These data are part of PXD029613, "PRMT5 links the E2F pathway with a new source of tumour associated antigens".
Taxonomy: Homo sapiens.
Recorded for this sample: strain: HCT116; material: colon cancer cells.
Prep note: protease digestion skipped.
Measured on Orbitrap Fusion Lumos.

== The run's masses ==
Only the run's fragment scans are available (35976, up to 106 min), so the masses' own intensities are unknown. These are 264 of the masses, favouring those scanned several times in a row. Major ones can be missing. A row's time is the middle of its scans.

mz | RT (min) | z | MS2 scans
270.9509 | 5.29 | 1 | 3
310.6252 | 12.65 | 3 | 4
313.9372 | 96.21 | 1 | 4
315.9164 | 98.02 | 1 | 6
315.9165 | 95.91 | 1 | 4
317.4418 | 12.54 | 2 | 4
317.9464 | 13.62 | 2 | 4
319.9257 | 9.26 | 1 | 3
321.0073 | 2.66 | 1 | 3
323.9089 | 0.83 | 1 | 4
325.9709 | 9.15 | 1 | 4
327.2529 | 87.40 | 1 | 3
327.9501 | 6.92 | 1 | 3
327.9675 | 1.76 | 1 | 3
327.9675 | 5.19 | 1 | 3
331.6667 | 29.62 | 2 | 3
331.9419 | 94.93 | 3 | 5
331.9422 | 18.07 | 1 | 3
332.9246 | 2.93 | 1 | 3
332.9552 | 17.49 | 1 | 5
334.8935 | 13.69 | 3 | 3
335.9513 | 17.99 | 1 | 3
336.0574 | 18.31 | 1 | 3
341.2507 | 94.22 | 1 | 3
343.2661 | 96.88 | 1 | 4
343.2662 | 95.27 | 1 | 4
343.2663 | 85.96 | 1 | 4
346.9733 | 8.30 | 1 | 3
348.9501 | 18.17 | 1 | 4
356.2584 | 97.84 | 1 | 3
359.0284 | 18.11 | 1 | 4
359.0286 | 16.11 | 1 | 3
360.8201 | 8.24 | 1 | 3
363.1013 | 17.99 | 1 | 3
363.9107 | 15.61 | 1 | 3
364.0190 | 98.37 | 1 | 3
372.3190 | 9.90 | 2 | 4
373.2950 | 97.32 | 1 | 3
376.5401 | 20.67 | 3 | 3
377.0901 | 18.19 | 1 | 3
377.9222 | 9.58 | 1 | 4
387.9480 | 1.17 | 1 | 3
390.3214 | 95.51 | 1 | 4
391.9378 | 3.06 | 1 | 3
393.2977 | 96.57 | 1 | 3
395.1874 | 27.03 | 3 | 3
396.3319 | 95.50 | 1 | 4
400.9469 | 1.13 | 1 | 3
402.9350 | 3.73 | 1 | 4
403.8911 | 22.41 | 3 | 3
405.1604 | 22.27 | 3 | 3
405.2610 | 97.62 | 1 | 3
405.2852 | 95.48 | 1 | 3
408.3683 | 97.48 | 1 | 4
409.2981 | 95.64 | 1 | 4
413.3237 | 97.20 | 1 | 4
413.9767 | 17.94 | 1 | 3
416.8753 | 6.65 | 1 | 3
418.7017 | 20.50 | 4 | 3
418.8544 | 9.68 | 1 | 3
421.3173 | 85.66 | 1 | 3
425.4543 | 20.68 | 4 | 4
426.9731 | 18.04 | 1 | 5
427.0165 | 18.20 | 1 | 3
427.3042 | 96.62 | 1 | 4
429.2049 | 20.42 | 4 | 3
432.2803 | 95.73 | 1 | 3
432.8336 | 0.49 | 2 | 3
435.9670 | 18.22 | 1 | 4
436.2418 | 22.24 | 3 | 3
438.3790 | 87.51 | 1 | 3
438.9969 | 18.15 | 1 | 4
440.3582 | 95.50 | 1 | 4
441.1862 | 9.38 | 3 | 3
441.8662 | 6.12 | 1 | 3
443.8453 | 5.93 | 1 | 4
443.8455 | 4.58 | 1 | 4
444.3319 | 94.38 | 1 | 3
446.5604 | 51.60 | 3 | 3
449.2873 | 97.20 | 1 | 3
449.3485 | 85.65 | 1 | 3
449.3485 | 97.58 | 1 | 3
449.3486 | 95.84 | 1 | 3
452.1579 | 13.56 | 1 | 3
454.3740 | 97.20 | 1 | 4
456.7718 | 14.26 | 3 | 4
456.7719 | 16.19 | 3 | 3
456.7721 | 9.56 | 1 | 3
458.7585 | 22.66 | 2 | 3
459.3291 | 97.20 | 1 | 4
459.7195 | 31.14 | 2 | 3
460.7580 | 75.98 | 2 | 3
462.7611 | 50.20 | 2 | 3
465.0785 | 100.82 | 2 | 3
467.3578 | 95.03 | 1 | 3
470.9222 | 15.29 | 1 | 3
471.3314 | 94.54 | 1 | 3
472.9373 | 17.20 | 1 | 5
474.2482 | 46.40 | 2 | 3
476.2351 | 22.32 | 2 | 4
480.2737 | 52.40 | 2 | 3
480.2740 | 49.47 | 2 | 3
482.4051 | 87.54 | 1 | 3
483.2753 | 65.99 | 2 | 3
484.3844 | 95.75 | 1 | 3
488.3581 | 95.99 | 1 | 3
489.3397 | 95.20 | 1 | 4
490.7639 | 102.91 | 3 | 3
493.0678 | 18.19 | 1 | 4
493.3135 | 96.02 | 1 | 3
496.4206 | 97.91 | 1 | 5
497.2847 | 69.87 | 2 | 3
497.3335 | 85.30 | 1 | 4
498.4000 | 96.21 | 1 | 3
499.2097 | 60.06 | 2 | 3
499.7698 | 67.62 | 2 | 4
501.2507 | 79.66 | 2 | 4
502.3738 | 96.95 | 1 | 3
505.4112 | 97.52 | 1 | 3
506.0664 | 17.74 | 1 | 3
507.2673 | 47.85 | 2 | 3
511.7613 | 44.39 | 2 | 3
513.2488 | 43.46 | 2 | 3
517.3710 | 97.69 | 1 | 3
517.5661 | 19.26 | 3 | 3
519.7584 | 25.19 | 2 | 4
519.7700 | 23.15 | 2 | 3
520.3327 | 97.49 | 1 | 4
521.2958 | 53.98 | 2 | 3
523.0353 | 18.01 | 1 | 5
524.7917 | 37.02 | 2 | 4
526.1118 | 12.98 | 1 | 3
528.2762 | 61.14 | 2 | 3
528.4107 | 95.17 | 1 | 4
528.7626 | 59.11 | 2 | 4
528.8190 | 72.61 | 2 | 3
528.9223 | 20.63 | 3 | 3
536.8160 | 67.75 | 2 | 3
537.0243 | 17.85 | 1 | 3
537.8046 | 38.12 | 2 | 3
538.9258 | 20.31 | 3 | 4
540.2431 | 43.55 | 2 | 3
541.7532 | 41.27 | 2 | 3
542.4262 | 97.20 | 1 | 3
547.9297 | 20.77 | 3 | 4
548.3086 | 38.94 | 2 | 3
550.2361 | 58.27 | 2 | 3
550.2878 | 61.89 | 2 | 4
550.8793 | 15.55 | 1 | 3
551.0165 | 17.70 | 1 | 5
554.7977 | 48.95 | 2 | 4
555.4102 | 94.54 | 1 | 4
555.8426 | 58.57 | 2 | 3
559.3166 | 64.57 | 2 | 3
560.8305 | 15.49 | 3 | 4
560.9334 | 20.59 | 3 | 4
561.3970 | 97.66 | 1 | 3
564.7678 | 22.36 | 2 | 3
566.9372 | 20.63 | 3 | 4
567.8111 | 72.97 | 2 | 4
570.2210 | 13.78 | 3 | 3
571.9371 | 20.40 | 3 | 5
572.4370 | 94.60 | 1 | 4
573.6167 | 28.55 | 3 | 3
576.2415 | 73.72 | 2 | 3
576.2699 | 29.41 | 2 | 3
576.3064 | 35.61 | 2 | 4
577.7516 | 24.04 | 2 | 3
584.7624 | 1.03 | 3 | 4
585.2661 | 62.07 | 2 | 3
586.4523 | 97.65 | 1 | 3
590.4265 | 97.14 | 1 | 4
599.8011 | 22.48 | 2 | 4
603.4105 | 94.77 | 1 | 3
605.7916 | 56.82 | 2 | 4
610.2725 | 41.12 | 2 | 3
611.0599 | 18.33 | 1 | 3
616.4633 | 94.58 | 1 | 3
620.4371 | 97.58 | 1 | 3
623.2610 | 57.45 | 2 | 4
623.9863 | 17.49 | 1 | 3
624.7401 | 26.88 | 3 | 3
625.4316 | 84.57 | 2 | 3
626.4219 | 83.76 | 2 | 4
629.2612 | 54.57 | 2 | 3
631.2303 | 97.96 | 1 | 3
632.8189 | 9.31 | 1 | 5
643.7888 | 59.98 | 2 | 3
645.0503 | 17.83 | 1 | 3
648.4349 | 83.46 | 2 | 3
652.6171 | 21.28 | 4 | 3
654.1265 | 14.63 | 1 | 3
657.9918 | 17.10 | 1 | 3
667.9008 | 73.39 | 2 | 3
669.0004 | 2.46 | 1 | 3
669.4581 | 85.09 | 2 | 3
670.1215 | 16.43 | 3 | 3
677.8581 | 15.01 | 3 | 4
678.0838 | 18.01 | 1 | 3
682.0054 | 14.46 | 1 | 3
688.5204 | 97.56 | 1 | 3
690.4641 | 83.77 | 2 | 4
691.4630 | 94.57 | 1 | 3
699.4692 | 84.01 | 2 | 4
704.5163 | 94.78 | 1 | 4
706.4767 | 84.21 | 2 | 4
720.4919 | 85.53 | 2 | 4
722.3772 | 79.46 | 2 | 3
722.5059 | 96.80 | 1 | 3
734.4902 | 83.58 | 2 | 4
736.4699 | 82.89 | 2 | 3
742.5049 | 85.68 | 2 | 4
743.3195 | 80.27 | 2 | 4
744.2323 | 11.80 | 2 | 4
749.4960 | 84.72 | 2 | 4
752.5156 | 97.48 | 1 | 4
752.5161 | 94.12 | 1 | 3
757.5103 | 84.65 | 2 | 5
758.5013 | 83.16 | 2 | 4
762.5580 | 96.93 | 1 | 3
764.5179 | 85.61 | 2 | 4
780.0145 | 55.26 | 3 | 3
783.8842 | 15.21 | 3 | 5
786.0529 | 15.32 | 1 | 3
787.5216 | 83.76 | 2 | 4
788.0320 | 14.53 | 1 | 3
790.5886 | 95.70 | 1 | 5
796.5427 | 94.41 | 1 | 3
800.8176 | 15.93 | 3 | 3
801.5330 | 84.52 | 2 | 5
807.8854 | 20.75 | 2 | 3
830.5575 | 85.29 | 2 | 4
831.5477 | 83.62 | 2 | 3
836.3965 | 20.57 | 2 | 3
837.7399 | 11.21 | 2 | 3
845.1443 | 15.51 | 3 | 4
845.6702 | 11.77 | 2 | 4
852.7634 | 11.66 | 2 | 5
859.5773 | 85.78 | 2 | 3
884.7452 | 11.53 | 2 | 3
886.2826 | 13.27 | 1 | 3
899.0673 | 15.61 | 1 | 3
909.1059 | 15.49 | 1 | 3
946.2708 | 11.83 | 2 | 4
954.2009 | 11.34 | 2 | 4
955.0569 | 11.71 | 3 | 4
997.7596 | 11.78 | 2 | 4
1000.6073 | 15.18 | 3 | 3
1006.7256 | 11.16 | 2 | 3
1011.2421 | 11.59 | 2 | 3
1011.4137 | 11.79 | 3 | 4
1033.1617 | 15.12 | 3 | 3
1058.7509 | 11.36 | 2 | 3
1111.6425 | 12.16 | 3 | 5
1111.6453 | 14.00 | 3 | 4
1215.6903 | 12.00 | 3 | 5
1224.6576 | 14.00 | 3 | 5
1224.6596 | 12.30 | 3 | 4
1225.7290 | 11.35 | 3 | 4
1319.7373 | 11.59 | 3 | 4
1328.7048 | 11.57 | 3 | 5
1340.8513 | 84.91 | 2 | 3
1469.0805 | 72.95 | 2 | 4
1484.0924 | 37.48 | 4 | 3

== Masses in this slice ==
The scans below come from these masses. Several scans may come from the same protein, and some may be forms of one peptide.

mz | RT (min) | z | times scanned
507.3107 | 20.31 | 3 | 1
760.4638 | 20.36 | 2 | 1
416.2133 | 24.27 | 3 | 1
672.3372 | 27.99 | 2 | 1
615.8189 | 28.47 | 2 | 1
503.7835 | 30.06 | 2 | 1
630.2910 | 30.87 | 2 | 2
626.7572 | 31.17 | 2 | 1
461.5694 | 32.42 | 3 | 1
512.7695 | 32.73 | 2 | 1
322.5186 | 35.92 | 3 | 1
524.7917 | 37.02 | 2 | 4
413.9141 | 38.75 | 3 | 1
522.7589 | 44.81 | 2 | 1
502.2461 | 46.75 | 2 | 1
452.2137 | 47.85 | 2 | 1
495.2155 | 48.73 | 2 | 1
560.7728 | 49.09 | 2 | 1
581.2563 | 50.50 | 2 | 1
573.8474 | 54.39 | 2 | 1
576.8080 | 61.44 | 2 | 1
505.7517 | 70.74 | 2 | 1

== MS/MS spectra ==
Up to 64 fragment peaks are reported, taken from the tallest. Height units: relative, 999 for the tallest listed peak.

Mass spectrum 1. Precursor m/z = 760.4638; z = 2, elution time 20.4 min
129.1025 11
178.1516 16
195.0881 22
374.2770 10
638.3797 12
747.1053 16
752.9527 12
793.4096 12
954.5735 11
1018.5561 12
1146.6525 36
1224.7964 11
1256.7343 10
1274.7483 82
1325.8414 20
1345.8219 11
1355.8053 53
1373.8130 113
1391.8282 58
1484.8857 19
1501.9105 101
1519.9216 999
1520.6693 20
Interpretation: GHTNNLRPKKKVK
Chance of being right: 99%
Could also be: nothing close
Source protein: Ubiquitin-ribosomal protein eL40 fusion protein (UBA52, P62987)
Fragment annotation: 374.2770 y3, 1224.7964 y10, 1325.8414 y11, 195.0881 b2, 793.4096 b7, 1018.5561 b9, 1146.6525 b10, 1274.7483 b11, 1373.8130 b12, 129.1025 y1-H2O, 1256.7343 b11-H2O, 1355.8053 b12-H2O, 1345.8219 a12, 1519.9216 prec

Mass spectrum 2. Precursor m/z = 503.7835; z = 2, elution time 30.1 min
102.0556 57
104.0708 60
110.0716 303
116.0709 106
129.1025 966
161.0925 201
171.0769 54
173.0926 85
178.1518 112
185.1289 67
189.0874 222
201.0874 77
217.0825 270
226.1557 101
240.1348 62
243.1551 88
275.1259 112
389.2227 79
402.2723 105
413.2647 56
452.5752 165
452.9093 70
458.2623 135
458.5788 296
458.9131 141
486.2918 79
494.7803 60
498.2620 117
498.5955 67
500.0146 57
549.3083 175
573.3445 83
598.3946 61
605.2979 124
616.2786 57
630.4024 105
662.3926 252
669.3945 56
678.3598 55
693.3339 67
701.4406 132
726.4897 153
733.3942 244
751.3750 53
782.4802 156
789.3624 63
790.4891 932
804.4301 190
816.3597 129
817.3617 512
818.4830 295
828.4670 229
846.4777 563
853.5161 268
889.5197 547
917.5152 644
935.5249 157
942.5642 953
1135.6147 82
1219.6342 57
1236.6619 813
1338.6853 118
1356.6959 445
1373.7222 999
Interpretation: SEKIM[+15.9949]KLAA
Chance of being right: 99%
Could also be: nothing close
Source protein: 60S ribosome subunit biogenesis protein NIP7 homolog (NIP7, Q9Y221)
Fragment annotation: 161.0925 y2, 402.2723 y4, 549.3083 y5, 662.3926 y6, 790.4891 y7, 217.0825 b2, 458.2623 b4, 605.2979 b5, 733.3942 b6, 846.4777 b7, 917.5152 b8, 598.3946 y6-CH4SO, 726.4897 y7-CH4SO, 669.3945 b6-CH4SO, 782.4802 b7-CH4SO, 828.4670 b7-H2O, 853.5161 b8-CH4SO, 189.0874 a2, 818.4830 a7, 889.5197 a8, 494.7803 prec-H2O++, 389.2227 internal KIM[+15.9949], 102.0556 Imm-E

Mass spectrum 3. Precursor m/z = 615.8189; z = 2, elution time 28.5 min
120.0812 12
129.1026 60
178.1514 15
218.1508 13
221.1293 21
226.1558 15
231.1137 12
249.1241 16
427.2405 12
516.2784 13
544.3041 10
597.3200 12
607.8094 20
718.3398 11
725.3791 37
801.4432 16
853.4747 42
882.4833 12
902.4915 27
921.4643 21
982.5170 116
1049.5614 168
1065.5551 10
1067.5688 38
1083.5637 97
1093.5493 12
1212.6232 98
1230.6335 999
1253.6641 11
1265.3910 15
Interpretation: FTEKQRMKY
Chance of being right: 99%
Could also be: nothing close
Source protein: Ankyrin repeat domain-containing protein 18A (ANKRD18A, Q8IVF6)
Fragment annotation: 597.3200 y4, 725.3791 y5, 853.4747 y6, 427.2405 y6++, 982.5170 y7, 1083.5637 y8, 249.1241 b2, 921.4643 b7, 1049.5614 b8, 1065.5551 y8-H2O, 231.1137 b2-H2O, 516.2784 b8-H2O++, 221.1293 a2, 1230.6335 prec, 544.3041 internal KQRM, 120.0812 Imm-F

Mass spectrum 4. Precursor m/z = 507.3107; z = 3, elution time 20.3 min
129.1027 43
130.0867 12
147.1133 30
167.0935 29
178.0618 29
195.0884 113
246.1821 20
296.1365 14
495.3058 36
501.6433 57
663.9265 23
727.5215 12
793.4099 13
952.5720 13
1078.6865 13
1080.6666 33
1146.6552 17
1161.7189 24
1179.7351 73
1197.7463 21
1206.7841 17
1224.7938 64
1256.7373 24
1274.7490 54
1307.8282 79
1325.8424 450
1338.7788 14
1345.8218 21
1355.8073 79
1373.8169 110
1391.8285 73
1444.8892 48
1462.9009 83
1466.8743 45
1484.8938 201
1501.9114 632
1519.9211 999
Same neutral mass as scan 1, in a different charge state and at about the same time. Recurring here: scan 1's b2, b7, b10, b11, b12, y10 and y11.
Interpretation: GHTNNLRPKKKVK
Chance of being right: 99%
Could also be: nothing close
Source protein: Ubiquitin-ribosomal protein eL40 fusion protein (UBA52, P62987)
Fragment annotation: 147.1133 y1, 246.1821 y2, 727.5215 y6, 1224.7938 y10, 1325.8424 y11, 1462.9009 y12, 195.0884 b2, 296.1365 b3, 793.4099 b7, 1146.6552 b10, 1274.7490 b11, 1373.8169 b12, 129.1027 y1-H2O, 130.0867 y1-NH3, 1307.8282 y11-H2O, 1444.8892 y12-H2O, 1256.7373 b11-H2O, 1355.8073 b12-H2O, 167.0935 a2, 1345.8218 a12, 1519.9211 prec

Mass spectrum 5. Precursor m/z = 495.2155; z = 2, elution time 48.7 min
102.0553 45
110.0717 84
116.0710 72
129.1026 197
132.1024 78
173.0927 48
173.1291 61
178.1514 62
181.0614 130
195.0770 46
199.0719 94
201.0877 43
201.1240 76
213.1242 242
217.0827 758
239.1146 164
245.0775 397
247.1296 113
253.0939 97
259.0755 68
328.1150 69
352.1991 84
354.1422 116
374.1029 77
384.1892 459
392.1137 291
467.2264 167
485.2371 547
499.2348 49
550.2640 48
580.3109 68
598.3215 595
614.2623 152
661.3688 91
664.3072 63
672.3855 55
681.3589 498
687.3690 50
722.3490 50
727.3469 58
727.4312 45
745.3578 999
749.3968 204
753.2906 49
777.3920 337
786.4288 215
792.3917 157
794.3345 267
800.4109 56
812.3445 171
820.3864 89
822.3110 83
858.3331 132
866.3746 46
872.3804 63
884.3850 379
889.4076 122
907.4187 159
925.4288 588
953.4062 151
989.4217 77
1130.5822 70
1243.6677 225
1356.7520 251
Interpretation: DEM[+15.9949]LTHDI
Chance of being right: 99%
Could also be: nothing close
Source protein: EH domain-containing protein 2 (EHD2, Q9NZN4)
Fragment annotation: 132.1024 y1, 247.1296 y2, 384.1892 y3, 485.2371 y4, 598.3215 y5, 745.3578 y6, 245.0775 b2, 392.1137 b3, 858.3331 b7, 467.2264 y4-H2O, 580.3109 y5-H2O, 681.3589 y6-CH4SO, 727.3469 y6-H2O, 328.1150 b3-CH4SO, 374.1029 b3-H2O, 794.3345 b7-CH4SO, 217.0827 a2, 989.4217 prec, 239.1146 internal TH, 253.0939 internal HD, 352.1991 internal LTH, 354.1422 internal THD, 499.2348 internal M[+15.9949]LTH, 102.0553 Imm-E, 110.0717 Imm-H

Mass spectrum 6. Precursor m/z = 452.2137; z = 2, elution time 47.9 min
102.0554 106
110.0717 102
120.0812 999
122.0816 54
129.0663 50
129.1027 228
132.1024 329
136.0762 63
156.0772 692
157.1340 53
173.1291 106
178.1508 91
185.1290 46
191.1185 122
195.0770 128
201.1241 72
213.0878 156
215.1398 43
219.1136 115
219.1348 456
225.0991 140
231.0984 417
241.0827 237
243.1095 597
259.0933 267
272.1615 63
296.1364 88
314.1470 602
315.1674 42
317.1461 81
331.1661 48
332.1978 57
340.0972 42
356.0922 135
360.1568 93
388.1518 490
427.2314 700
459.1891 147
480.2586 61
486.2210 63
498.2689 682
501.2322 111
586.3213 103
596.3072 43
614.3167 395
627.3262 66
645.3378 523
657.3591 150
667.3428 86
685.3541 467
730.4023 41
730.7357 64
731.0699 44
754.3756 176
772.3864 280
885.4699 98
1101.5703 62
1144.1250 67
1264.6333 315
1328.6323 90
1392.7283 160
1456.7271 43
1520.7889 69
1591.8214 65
Interpretation: EEFALASH
Chance of being right: 99%
Could also be: nothing close
Source protein: EH domain-containing protein 2 (EHD2, Q9NZN4)
Fragment annotation: 156.0772 y1, 243.1095 y2, 314.1470 y3, 427.2314 y4, 498.2689 y5, 645.3378 y6, 259.0933 b2, 225.0991 y2-H2O, 296.1364 y3-H2O, 480.2586 y5-H2O, 627.3262 y6-H2O, 241.0827 b2-H2O, 388.1518 b3-H2O, 459.1891 b4-H2O, 102.0554 a1, 231.0984 a2, 157.1340 internal AL-CO, 185.1290 internal AL, 191.1185 internal FA-CO, 219.1136 internal FA, 272.1615 internal LAS, 332.1978 internal FAL, 110.0717 Imm-H, 120.0812 Imm-F

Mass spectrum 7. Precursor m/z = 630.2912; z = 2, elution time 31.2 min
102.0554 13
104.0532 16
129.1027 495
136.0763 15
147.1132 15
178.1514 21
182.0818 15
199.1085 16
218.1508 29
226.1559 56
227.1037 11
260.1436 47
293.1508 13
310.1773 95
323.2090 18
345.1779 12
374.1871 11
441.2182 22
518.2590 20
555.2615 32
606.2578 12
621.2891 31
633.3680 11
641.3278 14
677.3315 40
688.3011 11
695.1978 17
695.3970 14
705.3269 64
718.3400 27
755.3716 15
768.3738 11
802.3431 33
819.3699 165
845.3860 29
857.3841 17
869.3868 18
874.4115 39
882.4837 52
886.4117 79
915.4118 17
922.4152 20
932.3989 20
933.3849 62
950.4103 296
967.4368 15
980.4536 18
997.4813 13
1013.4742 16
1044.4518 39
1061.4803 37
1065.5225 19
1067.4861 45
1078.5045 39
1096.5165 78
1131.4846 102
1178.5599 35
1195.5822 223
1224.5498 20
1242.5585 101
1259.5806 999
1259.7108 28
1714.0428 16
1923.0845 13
Interpretation: KSEM[+15.9949]NVNMKY
Chance of being right: 99%
Could also be: nothing close
Source protein: Hepatocyte growth factor receptor (MET, P08581)
Fragment annotation: 182.0818 y1, 310.1773 y2, 441.2182 y3, 555.2615 y4, 768.3738 y6, 915.4118 y7, 1044.4518 y8, 1131.4846 y9, 345.1779 b3, 606.2578 b5, 705.3269 b6, 819.3699 b7, 950.4103 b8, 1078.5045 b9, 293.1508 y2-NH3, 980.4536 y8-CH4SO, 1067.4861 y9-CH4SO, 199.1085 b2-NH3, 641.3278 b6-CH4SO, 688.3011 b6-NH3, 755.3716 b7-CH4SO, 802.3431 b7-NH3, 886.4117 b8-CH4SO, 932.3989 b8-H2O, 933.3849 b8-NH3, 1061.4803 b9-NH3, 677.3315 a6, 922.4152 a8, 621.2891 prec-H2O++, 1259.5806 prec, 374.1871 internal NMK, 102.0554 Imm-E, 104.0532 Imm-M, 136.0763 Imm-Y

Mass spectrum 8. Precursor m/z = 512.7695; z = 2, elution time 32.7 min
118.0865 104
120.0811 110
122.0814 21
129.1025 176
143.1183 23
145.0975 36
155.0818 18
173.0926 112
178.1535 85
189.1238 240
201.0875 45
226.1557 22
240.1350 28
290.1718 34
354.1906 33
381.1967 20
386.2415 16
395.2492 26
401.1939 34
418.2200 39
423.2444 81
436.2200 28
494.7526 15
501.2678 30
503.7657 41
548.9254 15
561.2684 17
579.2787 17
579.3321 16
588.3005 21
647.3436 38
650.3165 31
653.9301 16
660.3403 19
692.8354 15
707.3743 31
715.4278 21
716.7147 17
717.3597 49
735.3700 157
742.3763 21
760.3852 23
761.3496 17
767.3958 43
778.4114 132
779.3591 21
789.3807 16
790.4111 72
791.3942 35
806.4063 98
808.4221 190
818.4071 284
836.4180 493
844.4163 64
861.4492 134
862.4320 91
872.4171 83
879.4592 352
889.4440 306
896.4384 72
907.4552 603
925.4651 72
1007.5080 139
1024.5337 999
Interpretation: KEKDSFTAV
Chance of being right: 99%
Could also be: nothing close
Source protein: Structural maintenance of chromosomes flexible hinge domain-containing protein 1 (SMCHD1, A6NHR9)
Fragment annotation: 118.0865 y1, 189.1238 y2, 290.1718 y3, 767.3958 y7, 896.4384 y8, 386.2415 b3, 501.2678 b4, 588.3005 b5, 735.3700 b6, 836.4180 b7, 907.4552 b8, 240.1350 b2-H2O, 717.3597 b6-H2O, 818.4071 b7-H2O, 889.4440 b8-H2O, 707.3743 a6, 808.4221 a7, 879.4592 a8, 503.7657 prec-H2O++, 1024.5337 prec, 145.0975 internal TA-CO, 155.0818 internal TA-H2O, 173.0926 internal TA, 120.0811 Imm-F

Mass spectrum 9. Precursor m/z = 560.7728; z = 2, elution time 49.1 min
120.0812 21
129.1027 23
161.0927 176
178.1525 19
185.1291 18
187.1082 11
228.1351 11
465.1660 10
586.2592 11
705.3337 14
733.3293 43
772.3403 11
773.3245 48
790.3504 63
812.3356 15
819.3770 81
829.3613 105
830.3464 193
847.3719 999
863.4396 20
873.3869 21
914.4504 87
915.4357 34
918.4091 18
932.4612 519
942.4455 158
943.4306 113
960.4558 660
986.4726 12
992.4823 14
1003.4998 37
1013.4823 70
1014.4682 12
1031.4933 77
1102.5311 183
Interpretation: QERDGFGGLAA
Chance of being right: 99%
Could also be: nothing close
Source protein: Far upstream element-binding protein 3 (FUBP3, Q96I24)
Fragment annotation: 161.0927 y2, 863.4396 y9, 992.4823 y10, 586.2592 b5, 733.3293 b6, 790.3504 b7, 847.3719 b8, 960.4558 b9, 1031.4933 b10, 772.3403 b7-H2O, 773.3245 b7-NH3, 829.3613 b8-H2O, 830.3464 b8-NH3, 942.4455 b9-H2O, 943.4306 b9-NH3, 1013.4823 b10-H2O, 1014.4682 b10-NH3, 705.3337 a6, 819.3770 a8, 932.4612 a9, 1003.4998 a10, 185.1291 internal LA, 228.1351 internal GGL, 120.0812 Imm-F

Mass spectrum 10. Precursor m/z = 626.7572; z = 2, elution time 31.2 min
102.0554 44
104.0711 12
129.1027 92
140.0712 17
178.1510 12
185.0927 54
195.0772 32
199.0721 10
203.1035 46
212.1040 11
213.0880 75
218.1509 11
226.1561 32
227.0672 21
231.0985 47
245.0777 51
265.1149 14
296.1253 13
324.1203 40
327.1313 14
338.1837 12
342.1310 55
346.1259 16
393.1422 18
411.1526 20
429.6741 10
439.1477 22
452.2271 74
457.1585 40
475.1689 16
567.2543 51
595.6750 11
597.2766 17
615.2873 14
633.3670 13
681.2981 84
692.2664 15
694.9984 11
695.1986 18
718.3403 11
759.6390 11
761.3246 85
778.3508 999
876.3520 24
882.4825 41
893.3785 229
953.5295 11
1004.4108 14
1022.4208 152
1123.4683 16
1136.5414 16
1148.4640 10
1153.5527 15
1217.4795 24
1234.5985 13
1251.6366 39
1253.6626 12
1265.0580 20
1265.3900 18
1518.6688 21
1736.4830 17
Interpretation: ETEDPNDNRY
Chance of being right: 99%
Could also be: nothing close
Source protein: Sodium/potassium-transporting ATPase subunit alpha-3 (ATP1A3, P13637)
Fragment annotation: 338.1837 y2, 452.2271 y3, 567.2543 y4, 681.2981 y5, 778.3508 y6, 893.3785 y7, 1022.4208 y8, 1123.4683 y9, 231.0985 b2, 475.1689 b4, 761.3246 y6-NH3, 876.3520 y7-NH3, 1004.4108 y8-H2O, 213.0880 b2-H2O, 342.1310 b3-H2O, 457.1585 b4-H2O, 102.0554 a1, 203.1035 a2, 212.1040 internal PN, 227.0672 internal ED-H2O, 245.0777 internal ED, 327.1313 internal DPN, 346.1259 internal TED, 597.2766 internal PNDNR

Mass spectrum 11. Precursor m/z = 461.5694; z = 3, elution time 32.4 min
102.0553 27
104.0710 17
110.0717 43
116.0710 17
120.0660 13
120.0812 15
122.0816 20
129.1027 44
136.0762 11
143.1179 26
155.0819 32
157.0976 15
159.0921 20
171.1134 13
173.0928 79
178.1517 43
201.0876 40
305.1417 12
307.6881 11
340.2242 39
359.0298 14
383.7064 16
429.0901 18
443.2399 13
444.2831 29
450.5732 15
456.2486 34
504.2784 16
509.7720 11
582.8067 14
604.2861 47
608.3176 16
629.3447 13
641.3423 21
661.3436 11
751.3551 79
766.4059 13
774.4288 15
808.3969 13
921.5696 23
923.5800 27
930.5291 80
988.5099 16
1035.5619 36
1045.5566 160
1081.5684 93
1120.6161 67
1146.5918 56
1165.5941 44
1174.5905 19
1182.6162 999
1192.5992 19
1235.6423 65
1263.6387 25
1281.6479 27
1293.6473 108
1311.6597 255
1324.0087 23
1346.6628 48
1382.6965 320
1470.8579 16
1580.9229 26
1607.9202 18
Interpretation: AEHDRIARQWT
Chance of being right: 99%
Could also be: nothing close
Source protein: Ubiquitin-conjugating enzyme E2 E3 (UBE2E3, Q969T4)
Fragment annotation: 120.0660 y1, 661.3436 y5, 774.4288 y6, 930.5291 y7, 1045.5566 y8, 1182.6162 y9, 1311.6597 y10, 201.0876 b2, 305.1417 b5++, 1263.6387 b10, 102.0553 y1-H2O, 1165.5941 y9-NH3, 582.8067 y9-H2O++, 1293.6473 y10-H2O, 173.0928 a2, 1235.6423 a10, 1382.6965 prec, 110.0717 Imm-H, 159.0921 Imm-W

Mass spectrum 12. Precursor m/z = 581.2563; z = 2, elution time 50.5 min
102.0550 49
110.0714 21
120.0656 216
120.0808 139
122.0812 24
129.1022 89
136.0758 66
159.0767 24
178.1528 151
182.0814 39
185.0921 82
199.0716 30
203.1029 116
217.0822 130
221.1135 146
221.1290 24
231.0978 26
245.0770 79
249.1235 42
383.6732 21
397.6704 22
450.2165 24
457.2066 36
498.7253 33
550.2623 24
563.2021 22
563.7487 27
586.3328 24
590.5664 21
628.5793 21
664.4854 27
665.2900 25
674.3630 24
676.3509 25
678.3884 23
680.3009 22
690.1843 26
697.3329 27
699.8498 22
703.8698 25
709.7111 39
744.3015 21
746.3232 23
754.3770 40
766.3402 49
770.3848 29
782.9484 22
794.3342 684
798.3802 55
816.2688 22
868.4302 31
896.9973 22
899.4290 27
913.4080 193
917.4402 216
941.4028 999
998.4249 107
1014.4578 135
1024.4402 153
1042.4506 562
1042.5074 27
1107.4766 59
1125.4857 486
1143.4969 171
Interpretation: DEYRTEFTT
Chance of being right: 99%
Could also be: nothing close
Source protein: Hepatocyte growth factor receptor (MET, P08581)
Fragment annotation: 120.0656 y1, 221.1135 y2, 754.3770 y6, 917.4402 y7, 245.0770 b2, 665.2900 b5, 794.3342 b6, 397.6704 b6++, 941.4028 b7, 1042.4506 b8, 102.0550 y1-H2O, 203.1029 y2-H2O, 899.4290 y7-H2O, 450.2165 y7-H2O++, 1024.4402 b8-H2O, 217.0822 a2, 766.3402 a6, 913.4080 a7, 1014.4578 a8, 221.1290 internal FT-CO, 231.0978 internal TE, 249.1235 internal FT, 550.2623 internal EYRT, 120.0808 Imm-F, 136.0758 Imm-Y

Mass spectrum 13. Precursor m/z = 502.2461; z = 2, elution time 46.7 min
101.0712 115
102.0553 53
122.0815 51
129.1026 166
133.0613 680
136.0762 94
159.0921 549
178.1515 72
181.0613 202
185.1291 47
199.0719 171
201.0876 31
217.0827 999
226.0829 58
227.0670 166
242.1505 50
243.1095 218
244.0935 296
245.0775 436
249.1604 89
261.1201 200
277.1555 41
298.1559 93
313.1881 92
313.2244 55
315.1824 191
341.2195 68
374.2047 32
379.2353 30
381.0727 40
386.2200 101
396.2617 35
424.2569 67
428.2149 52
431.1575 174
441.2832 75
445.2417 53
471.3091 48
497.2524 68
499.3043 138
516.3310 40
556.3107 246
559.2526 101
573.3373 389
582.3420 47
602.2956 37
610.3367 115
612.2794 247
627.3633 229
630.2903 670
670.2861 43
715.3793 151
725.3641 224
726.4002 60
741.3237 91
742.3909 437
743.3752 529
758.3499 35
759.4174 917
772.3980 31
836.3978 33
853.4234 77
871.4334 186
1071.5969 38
Interpretation: DEWKAIQN
Chance of being right: 99%
Could also be: nothing close
Source protein: SERPINE1 mRNA-binding protein 1 (SERBP1, Q8NC51)
Fragment annotation: 133.0613 y1, 261.1201 y2, 374.2047 y3, 445.2417 y4, 573.3373 y5, 759.4174 y6, 245.0775 b2, 431.1575 b3, 559.2526 b4, 630.2903 b5, 743.3752 b6, 871.4334 b7, 243.1095 y2-H2O, 244.0935 y2-NH3, 428.2149 y4-NH3, 556.3107 y5-NH3, 742.3909 y6-NH3, 227.0670 b2-H2O, 612.2794 b5-H2O, 725.3641 b6-H2O, 853.4234 b7-H2O, 217.0827 a2, 602.2956 a5, 715.3793 a6, 185.1291 internal AI, 242.1505 internal IQ, 313.1881 internal AIQ, 313.2244 internal KAI, 315.1824 internal WK, 386.2200 internal WKA, 441.2832 internal KAIQ, 499.3043 internal WKAI, 101.0712 Imm-Q, 102.0553 Imm-E, 159.0921 Imm-W

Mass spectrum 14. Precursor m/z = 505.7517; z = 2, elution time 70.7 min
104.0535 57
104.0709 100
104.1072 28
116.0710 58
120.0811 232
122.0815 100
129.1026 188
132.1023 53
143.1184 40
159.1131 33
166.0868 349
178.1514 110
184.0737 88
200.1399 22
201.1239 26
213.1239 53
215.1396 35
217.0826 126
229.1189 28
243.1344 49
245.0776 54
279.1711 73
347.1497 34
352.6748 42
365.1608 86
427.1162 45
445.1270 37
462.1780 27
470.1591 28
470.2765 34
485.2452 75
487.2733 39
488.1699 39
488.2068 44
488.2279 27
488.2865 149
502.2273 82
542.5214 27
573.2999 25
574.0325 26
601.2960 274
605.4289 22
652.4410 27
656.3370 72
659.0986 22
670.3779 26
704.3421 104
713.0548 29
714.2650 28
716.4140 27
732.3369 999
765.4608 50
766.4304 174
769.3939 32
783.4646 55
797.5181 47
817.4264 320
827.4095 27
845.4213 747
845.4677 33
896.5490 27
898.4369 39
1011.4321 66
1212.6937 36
Interpretation: DETRVMIF
Chance of being right: 98%
Could also be: nothing close
Source protein: Fanconi anemia group M protein (FANCM, Q8IYD8)
Fragment annotation: 166.0868 y1, 279.1711 y2, 766.4304 y6, 245.0776 b2, 502.2273 b4, 601.2960 b5, 732.3369 b6, 845.4213 b7, 827.4095 b7-H2O, 217.0826 a2, 573.2999 a5, 704.3421 a6, 817.4264 a7, 104.0535 Imm-M, 120.0811 Imm-F

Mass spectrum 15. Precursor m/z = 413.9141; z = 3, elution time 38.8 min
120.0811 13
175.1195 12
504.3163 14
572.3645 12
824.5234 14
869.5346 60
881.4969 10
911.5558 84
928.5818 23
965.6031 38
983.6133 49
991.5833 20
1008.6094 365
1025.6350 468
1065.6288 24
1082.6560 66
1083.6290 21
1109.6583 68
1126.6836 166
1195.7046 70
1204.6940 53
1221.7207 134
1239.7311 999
Interpretation: [+42.0106]-ATPSLRGRLAR
Chance of being right: 99%
Could also be: nothing close
Source protein: Small ribosomal subunit protein mS37 (CHCHD1, Q96BP2)
Fragment annotation: 175.1195 y1, 572.3645 y5, 928.5818 y8, 1025.6350 y9, 1126.6836 y10, 881.4969 b8, 1065.6288 b10, 824.5234 y7-NH3, 911.5558 y8-NH3, 1008.6094 y9-NH3, 504.3163 y9-H2O++, 1109.6583 y10-NH3, 1239.7311 prec

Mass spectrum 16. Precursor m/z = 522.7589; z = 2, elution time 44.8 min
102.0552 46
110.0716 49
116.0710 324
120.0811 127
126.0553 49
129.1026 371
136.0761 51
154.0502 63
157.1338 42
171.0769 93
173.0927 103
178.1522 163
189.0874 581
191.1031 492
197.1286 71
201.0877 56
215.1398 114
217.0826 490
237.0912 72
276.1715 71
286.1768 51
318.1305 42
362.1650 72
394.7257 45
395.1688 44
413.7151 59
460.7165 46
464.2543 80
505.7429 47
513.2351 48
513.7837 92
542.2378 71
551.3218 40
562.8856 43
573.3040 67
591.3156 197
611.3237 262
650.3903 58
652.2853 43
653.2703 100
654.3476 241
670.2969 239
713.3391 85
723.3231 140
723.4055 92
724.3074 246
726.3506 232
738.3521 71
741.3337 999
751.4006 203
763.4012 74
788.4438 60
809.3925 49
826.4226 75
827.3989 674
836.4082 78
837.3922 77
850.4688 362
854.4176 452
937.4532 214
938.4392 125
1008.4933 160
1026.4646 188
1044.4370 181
Interpretation: QEHFQALTA
Chance of being right: 99%
Could also be: nothing close
Source protein: Heat shock factor-binding protein 1-like protein 1 (HSBP1L1, C9JCN9)
Fragment annotation: 191.1031 y2, 395.1688 b3, 542.2378 b4, 670.2969 b5, 741.3337 b6, 854.4176 b7, 173.0927 y2-H2O, 286.1768 y3-H2O, 652.2853 b5-H2O, 653.2703 b5-NH3, 723.3231 b6-H2O, 724.3074 b6-NH3, 362.1650 b6-H2O++, 836.4082 b7-H2O, 837.3922 b7-NH3, 937.4532 b8-H2O, 938.4392 b8-NH3, 713.3391 a6, 826.4226 a7, 102.0552 Imm-E, 110.0716 Imm-H, 120.0811 Imm-F
Likely also present: SETDFKVM[+15.9949]A (2+, m/z 522.24): 217.0826 b2, 237.0912 y2, 318.1305 b3, 464.2543 y4, 611.3237 y5, 726.3506 y6, 827.3989 y7

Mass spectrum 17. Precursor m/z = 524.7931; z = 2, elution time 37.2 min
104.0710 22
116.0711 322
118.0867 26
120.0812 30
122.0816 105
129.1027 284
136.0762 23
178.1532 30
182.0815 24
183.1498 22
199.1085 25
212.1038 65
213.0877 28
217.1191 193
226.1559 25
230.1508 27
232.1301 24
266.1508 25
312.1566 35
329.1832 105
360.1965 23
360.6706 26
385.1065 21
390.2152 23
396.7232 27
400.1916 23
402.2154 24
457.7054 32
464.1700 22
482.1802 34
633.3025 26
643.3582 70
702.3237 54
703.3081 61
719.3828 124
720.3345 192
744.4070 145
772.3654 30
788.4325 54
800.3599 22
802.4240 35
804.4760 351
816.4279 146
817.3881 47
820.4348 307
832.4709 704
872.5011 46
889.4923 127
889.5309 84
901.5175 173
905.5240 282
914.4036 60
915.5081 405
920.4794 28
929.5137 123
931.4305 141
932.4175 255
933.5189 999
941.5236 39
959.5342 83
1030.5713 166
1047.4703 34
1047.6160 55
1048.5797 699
Interpretation: KERASFITP
Chance of being right: 95%
Could also be: nothing close
Source protein: C-1-tetrahydrofolate synthase, cytoplasmic (MTHFD1, P11586)
Fragment annotation: 116.0711 y1, 217.1191 y2, 920.4794 y8, 719.3828 b6, 360.1965 b6++, 832.4709 b7, 933.5189 b8, 199.1085 y2-H2O, 915.5081 b8-H2O, 230.1508 a2, 804.4760 a7, 905.5240 a8, 1048.5797 prec, 120.0812 Imm-F
Likely also present: RELPFTKSA (2+, m/z 524.79): 643.3582 b5, 744.4070 b6, 872.5011 b7, 959.5342 b8

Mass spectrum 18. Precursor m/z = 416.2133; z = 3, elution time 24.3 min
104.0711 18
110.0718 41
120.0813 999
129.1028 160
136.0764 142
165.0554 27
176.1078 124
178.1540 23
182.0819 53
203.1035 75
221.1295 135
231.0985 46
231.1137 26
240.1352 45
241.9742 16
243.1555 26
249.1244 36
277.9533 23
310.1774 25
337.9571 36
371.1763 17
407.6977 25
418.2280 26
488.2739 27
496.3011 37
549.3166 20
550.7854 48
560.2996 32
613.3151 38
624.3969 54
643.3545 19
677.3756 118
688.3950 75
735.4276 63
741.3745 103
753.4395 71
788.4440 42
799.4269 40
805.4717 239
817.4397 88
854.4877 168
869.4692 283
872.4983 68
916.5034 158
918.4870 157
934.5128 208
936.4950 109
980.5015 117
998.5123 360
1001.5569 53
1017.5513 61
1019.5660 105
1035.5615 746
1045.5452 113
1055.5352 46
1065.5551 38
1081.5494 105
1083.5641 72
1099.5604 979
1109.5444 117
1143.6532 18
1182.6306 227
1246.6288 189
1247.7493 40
Compared with scan 3, this peptide measures about 15.99 Da heavier. Shared peaks include that scan's b2. Shifted by that mass: scan 3's b8 to 1065.5551, y4 to 613.3151, y5 to 741.3745, y6 to 869.4692, y7 to 998.5123.
Interpretation: FTEKQRM[+15.9949]KY
Chance of being right: 99%
Could also be: nothing close
Source protein: Ankyrin repeat domain-containing protein 18A (ANKRD18A, Q8IVF6)
Fragment annotation: 182.0819 y1, 310.1774 y2, 613.3151 y4, 741.3745 y5, 869.4692 y6, 998.5123 y7, 1099.5604 y8, 249.1244 b2, 1065.5551 b8, 549.3166 y4-CH4SO, 677.3756 y5-CH4SO, 805.4717 y6-CH4SO, 934.5128 y7-CH4SO, 980.5015 y7-H2O, 1035.5615 y8-CH4SO, 1081.5494 y8-H2O, 231.1137 b2-H2O, 1001.5569 b8-CH4SO, 221.1295 a2, 1246.6288 prec, 203.1035 internal TE-CO, 231.0985 internal TE, 560.2996 internal KQRM[+15.9949], 120.0813 Imm-F, 136.0764 Imm-Y

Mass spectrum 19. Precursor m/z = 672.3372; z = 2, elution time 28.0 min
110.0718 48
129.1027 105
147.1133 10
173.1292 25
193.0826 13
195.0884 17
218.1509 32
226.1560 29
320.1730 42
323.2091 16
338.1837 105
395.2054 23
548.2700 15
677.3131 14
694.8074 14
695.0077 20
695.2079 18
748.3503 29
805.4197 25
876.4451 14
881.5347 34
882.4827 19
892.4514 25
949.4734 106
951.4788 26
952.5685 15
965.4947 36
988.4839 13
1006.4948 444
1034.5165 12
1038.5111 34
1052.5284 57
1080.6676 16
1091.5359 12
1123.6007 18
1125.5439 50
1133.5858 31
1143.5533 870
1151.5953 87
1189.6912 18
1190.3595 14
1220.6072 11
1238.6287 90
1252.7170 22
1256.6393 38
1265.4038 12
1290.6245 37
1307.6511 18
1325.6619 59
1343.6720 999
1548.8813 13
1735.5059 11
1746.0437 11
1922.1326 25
Interpretation: no peptide assigned

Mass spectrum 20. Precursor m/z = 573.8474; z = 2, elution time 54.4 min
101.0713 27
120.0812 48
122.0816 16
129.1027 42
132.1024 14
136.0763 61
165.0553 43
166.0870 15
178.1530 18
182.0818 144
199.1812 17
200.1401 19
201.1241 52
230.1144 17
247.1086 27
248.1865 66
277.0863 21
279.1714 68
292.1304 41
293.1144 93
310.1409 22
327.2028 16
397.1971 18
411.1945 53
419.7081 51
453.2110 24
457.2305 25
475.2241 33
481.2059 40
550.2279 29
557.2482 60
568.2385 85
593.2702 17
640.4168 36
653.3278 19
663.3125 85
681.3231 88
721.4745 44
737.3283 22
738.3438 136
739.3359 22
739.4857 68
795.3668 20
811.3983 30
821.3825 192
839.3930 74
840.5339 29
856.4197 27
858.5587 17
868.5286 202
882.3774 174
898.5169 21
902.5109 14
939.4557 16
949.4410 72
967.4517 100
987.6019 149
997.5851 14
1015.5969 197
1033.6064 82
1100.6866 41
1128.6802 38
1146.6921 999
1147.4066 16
Interpretation: LLREKVEFL
Chance of being right: 99%
Could also be: nothing close
Source protein: Endoplasmic reticulum membrane sensor NFE2L1 (NFE2L1, Q14494)
Fragment annotation: 132.1024 y1, 279.1714 y2, 1033.6064 y8, 640.4168 b5, 739.4857 b6, 868.5286 b7, 1015.5969 b8, 902.5109 y7-H2O, 721.4745 b6-H2O, 997.5851 b8-H2O, 199.1812 a2, 840.5339 a7, 987.6019 a8, 1146.6921 prec, 120.0812 Imm-F
Likely also present: DLDHSIGTQY (2+, m/z 574.76): 182.0818 y1, 310.1409 y2, 481.2059 b4, 568.2385 b5, 681.3231 b6, 738.3438 b7, 839.3930 b8, 967.4517 b9

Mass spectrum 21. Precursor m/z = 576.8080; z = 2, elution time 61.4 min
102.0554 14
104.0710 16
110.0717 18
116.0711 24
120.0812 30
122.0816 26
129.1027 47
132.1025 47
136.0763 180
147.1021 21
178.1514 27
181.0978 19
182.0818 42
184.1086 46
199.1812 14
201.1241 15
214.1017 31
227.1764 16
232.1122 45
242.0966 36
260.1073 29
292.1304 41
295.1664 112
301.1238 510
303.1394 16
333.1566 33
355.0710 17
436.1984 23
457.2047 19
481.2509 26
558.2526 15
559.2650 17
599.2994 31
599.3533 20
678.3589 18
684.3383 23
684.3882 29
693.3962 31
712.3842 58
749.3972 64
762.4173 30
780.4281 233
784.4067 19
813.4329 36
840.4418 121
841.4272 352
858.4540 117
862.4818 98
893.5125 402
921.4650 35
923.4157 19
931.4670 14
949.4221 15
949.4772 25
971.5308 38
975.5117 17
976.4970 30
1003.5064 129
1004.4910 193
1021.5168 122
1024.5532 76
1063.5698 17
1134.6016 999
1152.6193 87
Interpretation: QMISRIEYI
Chance of being right: 99%
Could also be: nothing close
Source protein: Casein kinase I isoform delta (CSNK1D, P48730) (or a close relative)
Fragment annotation: 132.1025 y1, 295.1664 y2, 693.3962 y5, 780.4281 y6, 893.5125 y7, 1024.5532 y8, 260.1073 b2, 858.4540 b7, 1021.5168 b8, 762.4173 y6-H2O, 242.0966 b2-H2O, 599.2994 b5-NH3, 712.3842 b6-NH3, 840.4418 b7-H2O, 841.4272 b7-NH3, 1003.5064 b8-H2O, 1004.4910 b8-NH3, 232.1122 a2, 1152.6193 prec, 201.1241 internal IS, 102.0554 Imm-E, 136.0763 Imm-Y

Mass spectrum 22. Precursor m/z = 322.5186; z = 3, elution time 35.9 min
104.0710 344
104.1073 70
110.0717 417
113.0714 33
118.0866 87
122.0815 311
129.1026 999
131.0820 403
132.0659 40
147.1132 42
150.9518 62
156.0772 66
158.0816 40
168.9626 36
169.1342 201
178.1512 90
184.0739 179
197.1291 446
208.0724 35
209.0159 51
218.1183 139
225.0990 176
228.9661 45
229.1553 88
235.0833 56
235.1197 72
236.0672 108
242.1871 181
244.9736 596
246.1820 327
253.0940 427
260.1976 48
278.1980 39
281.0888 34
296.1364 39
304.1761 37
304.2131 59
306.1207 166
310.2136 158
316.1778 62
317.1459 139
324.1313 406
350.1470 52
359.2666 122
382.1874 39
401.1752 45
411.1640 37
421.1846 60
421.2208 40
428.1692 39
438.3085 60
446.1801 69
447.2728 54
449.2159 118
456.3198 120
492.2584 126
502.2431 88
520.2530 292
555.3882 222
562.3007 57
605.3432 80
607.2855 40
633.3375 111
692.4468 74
Interpretation: SADHPVIKV
Chance of being right: 99%
Could also be: nothing close
Source protein: Ubiquitin-protein ligase E3C (UBE3C, Q15386)
Fragment annotation: 118.0866 y1, 246.1820 y2, 359.2666 y3, 555.3882 y5, 278.1980 y5++, 692.4468 y6, 411.1640 b4, 607.2855 b6, 229.1553 y2-NH3, 131.0820 a2, 110.0717 Imm-H

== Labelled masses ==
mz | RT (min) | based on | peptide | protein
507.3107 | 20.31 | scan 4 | GHTNNLRPKKKVK | UBA52
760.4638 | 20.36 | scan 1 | GHTNNLRPKKKVK | UBA52
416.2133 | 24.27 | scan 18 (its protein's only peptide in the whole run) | FTEKQRM[+15.9949]KY | ANKRD18A (rests on one peptide)
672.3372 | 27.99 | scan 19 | unknown | -
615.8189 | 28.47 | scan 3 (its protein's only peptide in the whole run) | FTEKQRMKY | ANKRD18A (rests on one peptide)
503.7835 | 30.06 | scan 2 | SEKIM[+15.9949]KLAA | NIP7
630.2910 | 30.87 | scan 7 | KSEM[+15.9949]NVNMKY | MET
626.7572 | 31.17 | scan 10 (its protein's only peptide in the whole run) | ETEDPNDNRY | ATP1A3 (rests on one peptide)
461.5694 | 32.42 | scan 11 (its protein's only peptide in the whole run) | AEHDRIARQWT | UBE2E3 (rests on one peptide)
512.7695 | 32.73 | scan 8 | KEKDSFTAV | SMCHD1
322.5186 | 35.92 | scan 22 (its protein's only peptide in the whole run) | SADHPVIKV | UBE3C (rests on one peptide)
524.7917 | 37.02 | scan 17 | KERASFITP | MTHFD1
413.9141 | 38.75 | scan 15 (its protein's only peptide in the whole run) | [+42.0106]-ATPSLRGRLAR | CHCHD1 (rests on one peptide)
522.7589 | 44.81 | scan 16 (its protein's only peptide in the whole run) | QEHFQALTA | HSBP1L1 (rests on one peptide)
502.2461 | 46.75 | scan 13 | DEWKAIQN | SERBP1
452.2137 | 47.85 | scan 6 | EEFALASH | EHD2
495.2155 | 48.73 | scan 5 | DEM[+15.9949]LTHDI | EHD2
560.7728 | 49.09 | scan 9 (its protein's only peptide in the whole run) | QERDGFGGLAA | FUBP3 (rests on one peptide)
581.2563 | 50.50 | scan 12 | DEYRTEFTT | MET
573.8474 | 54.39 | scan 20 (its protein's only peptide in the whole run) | LLREKVEFL | NFE2L1 (rests on one peptide)
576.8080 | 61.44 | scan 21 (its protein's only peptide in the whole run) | QMISRIEYI | CSNK1D (or a close relative) (rests on one peptide)
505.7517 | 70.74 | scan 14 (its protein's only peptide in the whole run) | DETRVMIF | FANCM (rests on one peptide)

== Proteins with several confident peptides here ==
- Scans 5 and 6: 2 peptides of EH domain-containing protein 2 (EHD2, Q9NZN4). These scans cover residues 383-390 and 504-511 of its 543 residues.
- Scans 7 and 12: 2 peptides of Hepatocyte growth factor receptor (MET, P08581). These scans cover residues 32-41 and 414-422 of its 1390 residues.